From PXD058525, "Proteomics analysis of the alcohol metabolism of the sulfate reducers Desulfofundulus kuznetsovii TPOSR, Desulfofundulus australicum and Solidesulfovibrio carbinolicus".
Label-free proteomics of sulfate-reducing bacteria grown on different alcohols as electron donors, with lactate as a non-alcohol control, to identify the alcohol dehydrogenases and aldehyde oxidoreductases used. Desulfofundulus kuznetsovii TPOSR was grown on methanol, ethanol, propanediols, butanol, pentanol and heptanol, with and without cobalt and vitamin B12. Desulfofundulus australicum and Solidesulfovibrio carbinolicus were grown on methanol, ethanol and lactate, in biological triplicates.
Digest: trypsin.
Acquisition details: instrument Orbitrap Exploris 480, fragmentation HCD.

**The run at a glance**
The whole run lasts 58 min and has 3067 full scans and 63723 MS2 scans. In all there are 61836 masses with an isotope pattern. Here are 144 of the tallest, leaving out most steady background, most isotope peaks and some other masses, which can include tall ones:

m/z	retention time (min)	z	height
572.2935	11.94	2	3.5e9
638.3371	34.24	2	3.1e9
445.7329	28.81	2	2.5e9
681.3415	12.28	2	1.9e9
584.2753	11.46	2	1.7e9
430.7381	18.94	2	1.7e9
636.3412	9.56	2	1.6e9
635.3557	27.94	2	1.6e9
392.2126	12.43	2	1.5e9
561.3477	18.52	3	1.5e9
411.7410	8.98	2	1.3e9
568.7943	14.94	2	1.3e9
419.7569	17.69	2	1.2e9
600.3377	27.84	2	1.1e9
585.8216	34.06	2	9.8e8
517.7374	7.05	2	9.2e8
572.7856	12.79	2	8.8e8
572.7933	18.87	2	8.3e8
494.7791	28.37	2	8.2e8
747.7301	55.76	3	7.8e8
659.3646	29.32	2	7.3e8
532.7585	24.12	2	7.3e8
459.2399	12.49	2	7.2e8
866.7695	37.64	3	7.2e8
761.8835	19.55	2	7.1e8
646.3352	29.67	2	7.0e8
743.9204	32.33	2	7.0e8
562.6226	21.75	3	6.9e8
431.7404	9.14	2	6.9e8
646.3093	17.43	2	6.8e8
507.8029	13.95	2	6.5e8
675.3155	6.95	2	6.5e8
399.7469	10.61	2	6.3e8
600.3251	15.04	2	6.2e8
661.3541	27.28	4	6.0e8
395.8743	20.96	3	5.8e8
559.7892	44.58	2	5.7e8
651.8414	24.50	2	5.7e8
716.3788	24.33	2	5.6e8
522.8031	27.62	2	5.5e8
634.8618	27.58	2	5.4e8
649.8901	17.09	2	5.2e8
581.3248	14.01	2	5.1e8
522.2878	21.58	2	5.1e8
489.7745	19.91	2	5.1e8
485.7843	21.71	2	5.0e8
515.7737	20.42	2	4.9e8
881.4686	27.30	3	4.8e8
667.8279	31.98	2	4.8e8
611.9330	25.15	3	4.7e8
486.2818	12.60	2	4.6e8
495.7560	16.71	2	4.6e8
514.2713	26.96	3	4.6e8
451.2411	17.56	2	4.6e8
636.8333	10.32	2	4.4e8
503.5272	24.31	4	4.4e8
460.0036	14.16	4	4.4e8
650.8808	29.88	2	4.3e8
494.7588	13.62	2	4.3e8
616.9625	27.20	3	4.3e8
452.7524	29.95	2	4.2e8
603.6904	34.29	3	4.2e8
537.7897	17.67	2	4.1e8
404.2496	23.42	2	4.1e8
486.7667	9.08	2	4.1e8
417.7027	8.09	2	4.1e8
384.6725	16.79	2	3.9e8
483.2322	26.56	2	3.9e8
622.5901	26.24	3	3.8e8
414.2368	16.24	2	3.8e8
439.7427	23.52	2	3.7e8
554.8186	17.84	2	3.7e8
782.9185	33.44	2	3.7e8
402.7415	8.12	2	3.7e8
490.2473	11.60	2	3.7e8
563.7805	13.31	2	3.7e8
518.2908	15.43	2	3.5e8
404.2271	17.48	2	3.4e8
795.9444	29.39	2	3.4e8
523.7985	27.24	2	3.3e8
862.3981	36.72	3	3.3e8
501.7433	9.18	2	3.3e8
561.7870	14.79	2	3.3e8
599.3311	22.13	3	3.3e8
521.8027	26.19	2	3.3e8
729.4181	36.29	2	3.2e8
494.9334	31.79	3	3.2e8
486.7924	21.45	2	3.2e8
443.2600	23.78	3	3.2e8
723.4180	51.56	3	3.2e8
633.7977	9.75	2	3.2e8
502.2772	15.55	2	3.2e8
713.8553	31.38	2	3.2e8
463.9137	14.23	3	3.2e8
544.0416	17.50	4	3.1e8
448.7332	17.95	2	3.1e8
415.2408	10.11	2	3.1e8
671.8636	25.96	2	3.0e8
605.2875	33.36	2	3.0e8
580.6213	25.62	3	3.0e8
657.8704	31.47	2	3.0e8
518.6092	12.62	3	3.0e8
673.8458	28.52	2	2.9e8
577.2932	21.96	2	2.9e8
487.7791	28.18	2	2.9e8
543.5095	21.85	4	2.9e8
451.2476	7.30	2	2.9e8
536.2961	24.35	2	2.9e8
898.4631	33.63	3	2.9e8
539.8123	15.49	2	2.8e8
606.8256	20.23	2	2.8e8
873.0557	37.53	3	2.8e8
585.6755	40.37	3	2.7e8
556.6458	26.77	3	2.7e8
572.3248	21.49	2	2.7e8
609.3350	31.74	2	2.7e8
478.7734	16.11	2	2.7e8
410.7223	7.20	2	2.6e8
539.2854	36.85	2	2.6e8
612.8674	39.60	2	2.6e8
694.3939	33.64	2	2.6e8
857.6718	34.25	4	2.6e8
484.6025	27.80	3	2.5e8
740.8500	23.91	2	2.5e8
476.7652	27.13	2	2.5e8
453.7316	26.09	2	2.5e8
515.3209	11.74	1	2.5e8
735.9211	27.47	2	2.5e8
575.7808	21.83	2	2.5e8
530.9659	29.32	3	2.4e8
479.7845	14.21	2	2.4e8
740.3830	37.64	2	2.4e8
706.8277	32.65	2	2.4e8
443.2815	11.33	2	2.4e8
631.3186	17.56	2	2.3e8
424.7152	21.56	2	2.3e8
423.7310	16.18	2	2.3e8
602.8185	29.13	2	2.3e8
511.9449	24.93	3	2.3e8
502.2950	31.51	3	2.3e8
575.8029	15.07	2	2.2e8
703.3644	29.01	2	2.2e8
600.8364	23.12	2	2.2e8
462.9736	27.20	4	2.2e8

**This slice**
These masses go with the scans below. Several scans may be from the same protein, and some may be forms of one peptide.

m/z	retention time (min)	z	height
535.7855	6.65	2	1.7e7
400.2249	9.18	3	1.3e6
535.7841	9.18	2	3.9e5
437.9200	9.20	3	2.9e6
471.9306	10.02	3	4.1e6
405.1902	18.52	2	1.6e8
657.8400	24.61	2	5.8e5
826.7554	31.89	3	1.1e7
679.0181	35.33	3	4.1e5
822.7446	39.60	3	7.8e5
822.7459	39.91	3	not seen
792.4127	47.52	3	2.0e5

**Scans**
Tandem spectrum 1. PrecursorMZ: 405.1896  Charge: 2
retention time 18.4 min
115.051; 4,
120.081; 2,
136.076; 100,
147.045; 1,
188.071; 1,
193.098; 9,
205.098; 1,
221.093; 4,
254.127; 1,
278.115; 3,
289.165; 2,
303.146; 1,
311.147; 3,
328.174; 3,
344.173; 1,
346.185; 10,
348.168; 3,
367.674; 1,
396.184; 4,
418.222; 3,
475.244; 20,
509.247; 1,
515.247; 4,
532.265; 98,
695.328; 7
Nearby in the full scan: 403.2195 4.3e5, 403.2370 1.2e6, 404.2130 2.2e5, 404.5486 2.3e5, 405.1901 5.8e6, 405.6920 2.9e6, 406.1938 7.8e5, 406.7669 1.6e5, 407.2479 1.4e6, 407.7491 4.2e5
Match: GGYGGGRW (99%)
Source protein: RNA-binding protein (C3Y92_15630, A0A4V0YR51, Solidesulfovibrio carbinolicus)
Annotated peaks:
ion	m/z
y1	205.098
y3	418.222
y4	475.244
y5	532.265
y6	695.328
y6++	348.168
b2	115.051
b3	278.115
b7++	303.146
y2-NH3	344.173
p-H2O++	396.184
internal GY-CO	193.098
internal GY	221.093
internal GGGR	328.174
imm. Y	136.076

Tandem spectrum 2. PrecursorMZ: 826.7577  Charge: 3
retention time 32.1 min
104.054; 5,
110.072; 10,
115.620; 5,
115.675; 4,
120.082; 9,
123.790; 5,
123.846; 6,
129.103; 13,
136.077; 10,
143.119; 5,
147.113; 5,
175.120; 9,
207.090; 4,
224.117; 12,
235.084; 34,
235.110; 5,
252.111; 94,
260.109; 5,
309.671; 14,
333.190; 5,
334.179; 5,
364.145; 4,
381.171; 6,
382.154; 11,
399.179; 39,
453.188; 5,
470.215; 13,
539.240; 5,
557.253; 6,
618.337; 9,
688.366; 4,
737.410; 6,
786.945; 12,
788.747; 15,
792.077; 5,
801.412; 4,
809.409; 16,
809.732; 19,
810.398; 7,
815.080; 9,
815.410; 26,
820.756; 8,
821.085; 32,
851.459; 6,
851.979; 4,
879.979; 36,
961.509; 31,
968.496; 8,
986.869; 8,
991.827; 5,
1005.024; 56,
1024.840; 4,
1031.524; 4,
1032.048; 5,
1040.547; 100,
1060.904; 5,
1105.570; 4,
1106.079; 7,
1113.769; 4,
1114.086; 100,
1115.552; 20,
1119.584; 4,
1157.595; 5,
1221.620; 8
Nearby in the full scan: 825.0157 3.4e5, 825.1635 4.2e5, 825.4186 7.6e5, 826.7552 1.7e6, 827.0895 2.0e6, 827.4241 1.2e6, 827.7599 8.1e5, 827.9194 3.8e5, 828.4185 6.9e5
Match: NHFASYGEVLSVNLITDRETGR (99%)
Source protein: RNA-binding protein (C3Y92_15630, A0A4V0YR51, Solidesulfovibrio carbinolicus)
Annotated peaks:
ion	m/z
y1	175.120
y3	333.190
y5	618.337
y5++	309.671
y13++	737.410
y14++	786.945
y15++	851.459
y16++	879.979
y17++	961.509
y18++	1005.024
y19++	1040.547
y20++	1114.086
y21+++	788.747
b2	252.111
b3	399.179
b4	470.215
b5	557.253
y10-NH3	1157.595
y19-H2O++	1031.524
y20-NH3++	1105.570
b2-NH3	235.084
b3-H2O	381.171
b3-NH3	382.154
b4-NH3	453.188
b5-H2O	539.240
b20-NH3++	1115.552
a2	224.117
p-H2O+++	820.756
p-NH3+++	821.085
imm. H	110.072
imm. F	120.082
imm. Y	136.077
y20-NH3++ isotope	1106.079

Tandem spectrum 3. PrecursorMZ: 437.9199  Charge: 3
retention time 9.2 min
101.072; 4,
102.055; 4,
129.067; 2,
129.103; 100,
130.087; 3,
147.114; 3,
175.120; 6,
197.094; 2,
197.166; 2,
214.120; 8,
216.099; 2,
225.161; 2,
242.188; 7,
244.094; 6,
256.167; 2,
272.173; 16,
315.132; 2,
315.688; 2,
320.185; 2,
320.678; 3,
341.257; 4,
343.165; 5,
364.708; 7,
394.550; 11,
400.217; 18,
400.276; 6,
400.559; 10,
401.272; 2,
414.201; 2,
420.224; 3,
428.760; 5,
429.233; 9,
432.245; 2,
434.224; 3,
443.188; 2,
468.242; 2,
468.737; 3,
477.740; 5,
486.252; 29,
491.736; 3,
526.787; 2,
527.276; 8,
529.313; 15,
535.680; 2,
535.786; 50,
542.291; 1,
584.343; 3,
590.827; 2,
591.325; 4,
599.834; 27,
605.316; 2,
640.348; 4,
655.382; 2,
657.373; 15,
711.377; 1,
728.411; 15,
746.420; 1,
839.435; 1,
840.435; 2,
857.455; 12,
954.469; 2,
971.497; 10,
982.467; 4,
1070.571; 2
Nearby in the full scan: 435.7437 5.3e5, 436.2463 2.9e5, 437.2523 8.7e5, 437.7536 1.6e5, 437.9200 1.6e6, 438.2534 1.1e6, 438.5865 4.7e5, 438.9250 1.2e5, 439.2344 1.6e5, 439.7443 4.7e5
Match: LKVNEAQEKPR (99%)
Source protein: RNA-binding protein (C3Y92_15630, A0A4V0YR51, Solidesulfovibrio carbinolicus)
Annotated peaks:
ion	m/z
y1	175.120
y2	272.173
y4	529.313
y5	657.373
y6	728.411
y6++	364.708
y7	857.455
y7++	429.233
y8	971.497
y8++	486.252
y9	1070.571
y9++	535.786
y10++	599.834
b2	242.188
b3	341.257
b5	584.343
b6	655.382
y5-NH3	640.348
y5-H2O++	320.185
y5-NH3++	320.678
y6-NH3	711.377
y7-H2O	839.435
y7-NH3	840.435
y7-H2O++	420.224
y8-NH3	954.469
y8-NH3++	477.740
y9-H2O++	526.787
y9-NH3++	527.276
y10-H2O++	590.827
y10-NH3++	591.325
b2-NH3	225.161
p-NH3+++	432.245
internal VN	214.120
internal NE-CO	216.099
internal NE	244.094
internal NEA	315.132
internal VNE	343.165
internal VNEA	414.201
imm. Q	101.072
imm. E	102.055

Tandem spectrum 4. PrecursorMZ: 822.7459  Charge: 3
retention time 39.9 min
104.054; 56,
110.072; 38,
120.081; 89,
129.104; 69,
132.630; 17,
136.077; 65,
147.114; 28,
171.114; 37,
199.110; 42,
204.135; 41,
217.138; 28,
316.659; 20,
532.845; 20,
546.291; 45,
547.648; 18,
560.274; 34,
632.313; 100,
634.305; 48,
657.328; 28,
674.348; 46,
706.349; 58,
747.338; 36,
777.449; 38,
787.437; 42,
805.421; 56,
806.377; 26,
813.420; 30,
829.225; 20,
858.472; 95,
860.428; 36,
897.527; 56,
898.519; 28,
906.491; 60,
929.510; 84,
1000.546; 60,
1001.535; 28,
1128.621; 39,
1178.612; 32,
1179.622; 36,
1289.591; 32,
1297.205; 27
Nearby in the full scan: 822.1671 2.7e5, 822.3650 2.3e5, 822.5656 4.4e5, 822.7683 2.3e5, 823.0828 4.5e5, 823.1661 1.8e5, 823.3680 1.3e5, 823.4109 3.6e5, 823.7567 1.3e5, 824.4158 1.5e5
Match: LRGFGFVEMDDAGAAAAIQNLDGK (99%)
Source protein: RNA-binding protein (C3Y92_15630, A0A4V0YR51, Solidesulfovibrio carbinolicus)
Annotated peaks:
ion	m/z
y1	147.114
y2	204.135
y5	546.291
y6	674.348
y7	787.437
y8	858.472
y9	929.510
y10	1000.546
y12	1128.621
b7	777.449
b8	906.491
b11++	634.305
y1-H2O	129.104
y6-NH3	657.328
y15-H2O++	706.349
imm. M	104.054
imm. F	120.081

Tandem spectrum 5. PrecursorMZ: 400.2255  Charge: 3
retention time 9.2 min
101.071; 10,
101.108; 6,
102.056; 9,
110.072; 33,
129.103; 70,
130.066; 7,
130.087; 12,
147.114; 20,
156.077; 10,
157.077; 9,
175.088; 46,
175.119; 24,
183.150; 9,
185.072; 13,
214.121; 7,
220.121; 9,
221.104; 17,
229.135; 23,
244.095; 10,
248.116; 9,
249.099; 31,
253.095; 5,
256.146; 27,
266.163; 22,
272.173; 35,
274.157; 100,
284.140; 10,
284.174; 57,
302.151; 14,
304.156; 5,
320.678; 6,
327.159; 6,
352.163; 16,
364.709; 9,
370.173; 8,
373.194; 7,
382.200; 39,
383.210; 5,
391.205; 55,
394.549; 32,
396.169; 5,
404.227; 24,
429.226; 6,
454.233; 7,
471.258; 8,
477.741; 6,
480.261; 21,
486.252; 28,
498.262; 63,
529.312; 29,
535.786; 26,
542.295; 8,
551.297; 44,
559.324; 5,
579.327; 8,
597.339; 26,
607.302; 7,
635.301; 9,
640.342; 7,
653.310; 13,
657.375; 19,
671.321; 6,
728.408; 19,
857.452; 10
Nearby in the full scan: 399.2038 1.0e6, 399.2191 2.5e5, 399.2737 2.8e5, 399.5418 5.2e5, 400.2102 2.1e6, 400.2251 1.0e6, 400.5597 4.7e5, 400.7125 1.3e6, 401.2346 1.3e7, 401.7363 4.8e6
Relative to scan 3, the neutral mass is about 113.08 Da lighter. The two peak together, so the shorter may have broken off the longer in the ion source. The peaks in common include that scan's y4, y5, y6, y6++, y7, y7++, y8++ and y9++. Moved by the same mass: scan 3's b5 to 471.258 (b4 here), b6 to 542.295 (b5 here).
Match: KVNEAQEKPR (99%)
Source protein: RNA-binding protein (C3Y92_15630, A0A4V0YR51, Solidesulfovibrio carbinolicus)
Annotated peaks:
ion	m/z
y1	175.119
y2	272.173
y4	529.312
y5	657.375
y6	728.408
y6++	364.709
y7	857.452
y7++	429.226
y8++	486.252
y9++	535.786
b4	471.258
b5	542.295
y5-NH3	640.342
y5-NH3++	320.678
y8-NH3++	477.741
b4-NH3	454.233
a1	101.108
p-NH3+++	394.549
imm. Q	101.071
imm. E	102.056

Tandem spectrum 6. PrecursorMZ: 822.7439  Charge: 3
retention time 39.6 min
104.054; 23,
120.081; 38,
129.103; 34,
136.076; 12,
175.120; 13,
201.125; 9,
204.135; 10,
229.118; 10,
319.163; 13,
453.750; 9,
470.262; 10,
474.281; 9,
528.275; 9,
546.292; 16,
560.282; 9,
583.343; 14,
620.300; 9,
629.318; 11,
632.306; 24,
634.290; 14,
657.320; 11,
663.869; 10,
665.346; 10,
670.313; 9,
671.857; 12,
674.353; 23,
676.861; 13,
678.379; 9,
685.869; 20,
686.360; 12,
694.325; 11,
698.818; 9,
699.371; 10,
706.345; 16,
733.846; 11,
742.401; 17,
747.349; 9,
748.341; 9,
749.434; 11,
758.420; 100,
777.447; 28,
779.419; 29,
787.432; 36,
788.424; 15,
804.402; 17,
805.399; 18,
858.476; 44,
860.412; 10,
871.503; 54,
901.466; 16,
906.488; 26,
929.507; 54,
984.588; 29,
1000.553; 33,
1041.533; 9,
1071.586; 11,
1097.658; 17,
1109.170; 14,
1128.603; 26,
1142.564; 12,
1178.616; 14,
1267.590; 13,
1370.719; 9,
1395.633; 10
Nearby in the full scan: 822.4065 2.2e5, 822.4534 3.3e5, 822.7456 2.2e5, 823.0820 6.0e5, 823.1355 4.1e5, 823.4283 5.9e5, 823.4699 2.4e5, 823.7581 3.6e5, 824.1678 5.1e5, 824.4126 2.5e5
The same precursor as scan 4 and at about the same time. Recurring here: that scan's y2, y5, y6, y7, y8, y9, y10 and y12.
Match: LRGFGFVEMDDAGAAAAIQNLDGK (99%)
Source protein: RNA-binding protein (C3Y92_15630, A0A4V0YR51, Solidesulfovibrio carbinolicus)
Annotated peaks:
ion	m/z
y2	204.135
y3	319.163
y5	546.292
y6	674.353
y7	787.432
y8	858.476
y9	929.507
y10	1000.553
y11	1071.586
y12	1128.603
b4	474.281
b6	678.379
b7	777.447
b8	906.488
b8++	453.750
b11	1267.590
b11++	634.290
b13	1395.633
b14++	733.846
y1-H2O	129.103
y5-H2O	528.275
y6-NH3	657.320
y15-H2O++	706.345
internal VE-CO	201.125
internal VE	229.118
imm. M	104.054
imm. F	120.081

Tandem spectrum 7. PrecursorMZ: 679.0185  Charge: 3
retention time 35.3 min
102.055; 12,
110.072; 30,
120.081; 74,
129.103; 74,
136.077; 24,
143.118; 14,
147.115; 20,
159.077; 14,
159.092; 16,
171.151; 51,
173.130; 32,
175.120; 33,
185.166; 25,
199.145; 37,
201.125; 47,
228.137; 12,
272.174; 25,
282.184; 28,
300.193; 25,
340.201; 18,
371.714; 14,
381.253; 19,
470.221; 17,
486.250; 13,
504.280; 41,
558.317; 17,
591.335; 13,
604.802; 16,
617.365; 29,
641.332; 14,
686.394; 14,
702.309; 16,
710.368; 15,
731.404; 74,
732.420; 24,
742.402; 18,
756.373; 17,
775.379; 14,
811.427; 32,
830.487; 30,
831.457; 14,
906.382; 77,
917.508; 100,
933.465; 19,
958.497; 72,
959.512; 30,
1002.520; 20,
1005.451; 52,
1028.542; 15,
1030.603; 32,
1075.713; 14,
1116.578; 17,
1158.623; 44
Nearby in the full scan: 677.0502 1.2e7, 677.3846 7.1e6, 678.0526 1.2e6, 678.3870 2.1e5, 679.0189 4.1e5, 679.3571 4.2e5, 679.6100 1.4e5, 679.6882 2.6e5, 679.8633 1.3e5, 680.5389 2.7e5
Match: NHFASYGEVLSVNLITDR (99%)
Source protein: RNA-binding protein (C3Y92_15630, A0A4V0YR51, Solidesulfovibrio carbinolicus)
Annotated peaks:
ion	m/z
y1	175.120
y4	504.280
y5	617.365
y6	731.404
y7	830.487
y8	917.508
y9	1030.603
b4	470.221
b8	906.382
b9	1005.451
b6-H2O	702.309
internal AS	159.077
internal LS-CO	173.130
internal LS	201.125
internal NL	228.137
internal VLS-H2O	282.184
internal VLS	300.193
imm. E	102.055
imm. H	110.072
imm. F	120.081
imm. Y	136.077

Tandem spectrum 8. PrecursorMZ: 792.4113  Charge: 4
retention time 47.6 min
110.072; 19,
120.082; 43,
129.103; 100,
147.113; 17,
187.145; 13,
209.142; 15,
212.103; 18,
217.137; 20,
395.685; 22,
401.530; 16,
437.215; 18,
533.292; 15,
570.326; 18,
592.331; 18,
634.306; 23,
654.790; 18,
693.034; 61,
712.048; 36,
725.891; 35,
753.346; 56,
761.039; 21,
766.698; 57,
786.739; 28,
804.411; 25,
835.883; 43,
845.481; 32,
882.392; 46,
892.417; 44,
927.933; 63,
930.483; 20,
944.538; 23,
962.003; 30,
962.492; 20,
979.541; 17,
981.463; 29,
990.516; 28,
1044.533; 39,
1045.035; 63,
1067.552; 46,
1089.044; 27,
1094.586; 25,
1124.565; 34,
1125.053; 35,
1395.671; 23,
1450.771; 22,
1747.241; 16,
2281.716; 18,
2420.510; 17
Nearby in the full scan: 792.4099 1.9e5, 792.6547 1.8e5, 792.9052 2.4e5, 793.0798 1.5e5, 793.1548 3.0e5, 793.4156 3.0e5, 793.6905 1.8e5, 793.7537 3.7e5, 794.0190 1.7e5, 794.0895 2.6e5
Match: unassigned

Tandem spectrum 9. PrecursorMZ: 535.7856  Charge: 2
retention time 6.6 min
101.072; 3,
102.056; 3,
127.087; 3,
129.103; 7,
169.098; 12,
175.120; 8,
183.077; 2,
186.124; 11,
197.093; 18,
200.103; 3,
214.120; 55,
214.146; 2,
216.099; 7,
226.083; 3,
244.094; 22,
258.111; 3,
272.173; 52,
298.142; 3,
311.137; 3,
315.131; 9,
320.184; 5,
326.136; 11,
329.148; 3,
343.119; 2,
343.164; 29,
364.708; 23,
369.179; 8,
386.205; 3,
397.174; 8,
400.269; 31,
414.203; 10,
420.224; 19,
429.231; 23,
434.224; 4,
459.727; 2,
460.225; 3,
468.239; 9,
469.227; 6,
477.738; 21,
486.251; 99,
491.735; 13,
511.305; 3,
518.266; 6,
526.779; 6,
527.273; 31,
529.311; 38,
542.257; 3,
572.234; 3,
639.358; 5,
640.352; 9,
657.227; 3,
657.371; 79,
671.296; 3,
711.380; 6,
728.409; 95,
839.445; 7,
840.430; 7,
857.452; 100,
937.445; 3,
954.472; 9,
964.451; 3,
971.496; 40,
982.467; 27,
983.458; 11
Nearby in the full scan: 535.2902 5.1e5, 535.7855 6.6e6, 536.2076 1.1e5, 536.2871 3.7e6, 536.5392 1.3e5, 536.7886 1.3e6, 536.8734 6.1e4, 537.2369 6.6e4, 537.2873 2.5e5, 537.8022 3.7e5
Compared with scan 5, this peptide measures about 128.10 Da lighter. Recurring here: scan 5's y2, y4, y5, y6, y6++, y7, y7++ and y8++. Moved by the same mass: that scan's b4 to 343.164 (b3 here), b5 to 414.203 (b4 here).
Match: VNEAQEKPR (99%)
Source protein: RNA-binding protein (C3Y92_15630, A0A4V0YR51, Solidesulfovibrio carbinolicus)
Annotated peaks:
ion	m/z
y1	175.120
y2	272.173
y3	400.269
y4	529.311
y5	657.371
y6	728.409
y6++	364.708
y7	857.452
y7++	429.231
y8	971.496
y8++	486.251
b2	214.120
b3	343.164
b4	414.203
b5	542.257
b6	671.296
y4-H2O	511.305
y5-H2O	639.358
y5-H2O++	320.184
y6-NH3	711.380
y7-H2O	839.445
y7-NH3	840.430
y7-H2O++	420.224
y8-NH3	954.472
y8-NH3++	477.738
b2-NH3	197.093
b3-NH3	326.136
b4-NH3	397.174
a2	186.124
a4	386.205
p-H2O++	526.779
p-NH3++	527.273
internal AQ	200.103
internal NE-CO	216.099
internal NE-H2O	226.083
internal NE	244.094
internal QE	258.111
internal EAQ-H2O	311.137
internal NEA	315.131
internal EAQ	329.148
imm. Q	101.072
imm. E	102.056

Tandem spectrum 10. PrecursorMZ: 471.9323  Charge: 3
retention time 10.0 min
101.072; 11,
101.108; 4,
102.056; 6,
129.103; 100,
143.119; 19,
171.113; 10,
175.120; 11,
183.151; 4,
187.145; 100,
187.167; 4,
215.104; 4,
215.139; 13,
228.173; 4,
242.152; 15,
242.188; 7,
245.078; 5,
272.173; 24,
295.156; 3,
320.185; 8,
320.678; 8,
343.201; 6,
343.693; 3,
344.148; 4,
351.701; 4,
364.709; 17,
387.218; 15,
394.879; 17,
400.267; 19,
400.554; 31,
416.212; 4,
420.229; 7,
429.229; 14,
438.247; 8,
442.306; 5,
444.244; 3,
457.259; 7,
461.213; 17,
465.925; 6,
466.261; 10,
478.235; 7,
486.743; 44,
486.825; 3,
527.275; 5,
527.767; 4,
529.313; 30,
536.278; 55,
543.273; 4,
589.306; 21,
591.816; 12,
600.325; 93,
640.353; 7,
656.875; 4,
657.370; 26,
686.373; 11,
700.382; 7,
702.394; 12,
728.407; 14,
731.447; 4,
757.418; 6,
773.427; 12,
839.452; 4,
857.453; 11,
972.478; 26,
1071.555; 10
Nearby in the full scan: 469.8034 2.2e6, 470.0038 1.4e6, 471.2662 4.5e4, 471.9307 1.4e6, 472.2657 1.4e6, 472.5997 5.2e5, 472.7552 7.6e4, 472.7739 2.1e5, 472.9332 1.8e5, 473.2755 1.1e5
Against scan 3, this peptide measures about 102.04 Da heavier. The peaks in common include scan 3's y1, y2, y4, y5, y6, y6++, y7 and y7++. Moved by the same mass: scan 3's b5 to 686.373 (b6 here), b6 to 757.418 (b7 here).
Match: TLKVN(+0.98)EAQEKPR (99%)
Source protein: RNA-binding protein (C3Y92_15630, A0A4V0YR51, Solidesulfovibrio carbinolicus)
Annotated peaks:
ion	m/z
y1	175.120
y2	272.173
y3	400.267
y4	529.313
y5	657.370
y6	728.407
y6++	364.709
y7	857.453
y7++	429.229
y8	972.478
y8++	486.743
y9	1071.555
y9++	536.278
y10++	600.325
y10+++	400.554
y11++	656.875
y11+++	438.247
b2	215.139
b4	442.306
b6	686.373
b6++	343.693
b7	757.418
y5-NH3	640.353
y5-H2O++	320.185
y5-NH3++	320.678
y7-H2O	839.452
y7-H2O++	420.229
y8-NH3++	478.235
y9-H2O++	527.275
y9-NH3++	527.767
y10-NH3++	591.816
a2	187.145
p-H2O+++	465.925
p-NH3+++	466.261
internal VN(+0.98)	215.104
internal KV	228.173
internal LK	242.188
internal N(+0.98)E	245.078
internal KVN(+0.98)	343.201
internal VN(+0.98)E	344.148
imm. Q	101.072
imm. K	101.108
imm. E	102.056

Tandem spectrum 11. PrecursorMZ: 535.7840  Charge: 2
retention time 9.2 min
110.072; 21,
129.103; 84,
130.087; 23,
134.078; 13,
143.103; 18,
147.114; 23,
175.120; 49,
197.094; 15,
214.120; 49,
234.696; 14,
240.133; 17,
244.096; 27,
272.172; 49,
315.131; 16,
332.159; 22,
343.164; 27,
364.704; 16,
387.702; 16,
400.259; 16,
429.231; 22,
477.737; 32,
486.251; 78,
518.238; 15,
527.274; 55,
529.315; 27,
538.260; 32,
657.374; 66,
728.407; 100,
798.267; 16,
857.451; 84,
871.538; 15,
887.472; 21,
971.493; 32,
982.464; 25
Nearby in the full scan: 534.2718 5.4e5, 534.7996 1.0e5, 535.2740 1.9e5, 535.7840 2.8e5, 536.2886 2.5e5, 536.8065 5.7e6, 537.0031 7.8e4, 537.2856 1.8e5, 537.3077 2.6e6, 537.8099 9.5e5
The same precursor as scan 9, but 3 min later. Recurring here: scan 9's y4, y5, y6, y6++, y7, y7++, y8 and y8++.
Match: VNEAQEKPR (99%)
Source protein: RNA-binding protein (C3Y92_15630, A0A4V0YR51, Solidesulfovibrio carbinolicus)
Annotated peaks:
ion	m/z
y1	175.120
y2	272.172
y4	529.315
y5	657.374
y6	728.407
y6++	364.704
y7	857.451
y7++	429.231
y8	971.493
y8++	486.251
b2	214.120
b3	343.164
y8-NH3++	477.737
b2-NH3	197.094
p-NH3++	527.274
internal NE	244.096
internal NEA	315.131

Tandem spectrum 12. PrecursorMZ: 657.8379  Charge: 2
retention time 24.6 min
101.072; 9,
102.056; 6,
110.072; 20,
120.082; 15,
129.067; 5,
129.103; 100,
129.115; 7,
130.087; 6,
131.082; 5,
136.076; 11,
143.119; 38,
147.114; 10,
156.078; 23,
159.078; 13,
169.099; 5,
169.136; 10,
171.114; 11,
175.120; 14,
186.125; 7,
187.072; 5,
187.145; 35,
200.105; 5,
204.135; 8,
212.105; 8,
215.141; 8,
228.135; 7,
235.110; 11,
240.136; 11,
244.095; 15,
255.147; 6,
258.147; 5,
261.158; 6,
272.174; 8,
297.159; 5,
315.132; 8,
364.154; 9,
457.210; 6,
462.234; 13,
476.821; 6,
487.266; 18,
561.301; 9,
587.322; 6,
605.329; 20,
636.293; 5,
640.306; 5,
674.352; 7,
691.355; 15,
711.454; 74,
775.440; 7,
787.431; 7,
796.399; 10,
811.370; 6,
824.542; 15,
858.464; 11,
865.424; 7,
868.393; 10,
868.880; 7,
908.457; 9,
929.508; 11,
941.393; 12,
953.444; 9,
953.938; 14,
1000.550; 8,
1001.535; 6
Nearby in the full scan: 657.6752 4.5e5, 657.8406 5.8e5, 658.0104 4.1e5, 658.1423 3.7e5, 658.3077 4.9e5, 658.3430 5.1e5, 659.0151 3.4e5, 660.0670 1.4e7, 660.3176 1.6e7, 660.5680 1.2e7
Against scan 6, this peptide measures about 1151.55 Da lighter. Shared peaks include that scan's y2, y6, y7, y9 and y10.
Match: DAGAAAAIQNLDGK (99%)
Source protein: RNA-binding protein (C3Y92_15630, A0A4V0YR51, Solidesulfovibrio carbinolicus)
Annotated peaks:
ion	m/z
y1	147.114
y2	204.135
y6	674.352
y7	787.431
y9	929.508
y10	1000.550
b2	187.072
b3	244.095
b4	315.132
b6	457.210
y1-H2O	129.103
y1-NH3	130.087
y2-H2O	186.125
b10-H2O	865.424
a2	159.078
imm. Q	101.072

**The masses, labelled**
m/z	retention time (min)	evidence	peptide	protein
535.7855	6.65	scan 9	VNEAQEKPR	RNA-binding protein (A0A4V0YR51)
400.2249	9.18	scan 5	KVNEAQEKPR	RNA-binding protein (A0A4V0YR51)
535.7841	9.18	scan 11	VNEAQEKPR	RNA-binding protein (A0A4V0YR51)
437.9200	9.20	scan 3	LKVNEAQEKPR	RNA-binding protein (A0A4V0YR51)
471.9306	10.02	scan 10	TLKVN(+0.98)EAQEKPR	RNA-binding protein (A0A4V0YR51)
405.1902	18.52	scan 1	GGYGGGRW	RNA-binding protein (A0A4V0YR51)
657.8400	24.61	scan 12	DAGAAAAIQNLDGK	RNA-binding protein (A0A4V0YR51)
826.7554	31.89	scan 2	NHFASYGEVLSVNLITDRETGR	RNA-binding protein (A0A4V0YR51)
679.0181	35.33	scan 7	NHFASYGEVLSVNLITDR	RNA-binding protein (A0A4V0YR51)
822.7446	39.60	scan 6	LRGFGFVEMDDAGAAAAIQNLDGK	RNA-binding protein (A0A4V0YR51)
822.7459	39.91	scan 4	LRGFGFVEMDDAGAAAAIQNLDGK	RNA-binding protein (A0A4V0YR51)
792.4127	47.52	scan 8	not assigned	-

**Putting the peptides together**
- Scans 1, 2, 3, 4, 5, 6, 7, 9, 10, 11 and 12: 9 peptides of RNA-binding protein (C3Y92_15630, A0A4V0YR51, Solidesulfovibrio carbinolicus). These scans cover residues 21-66, 72-83 and 92-99 of its 99 residues.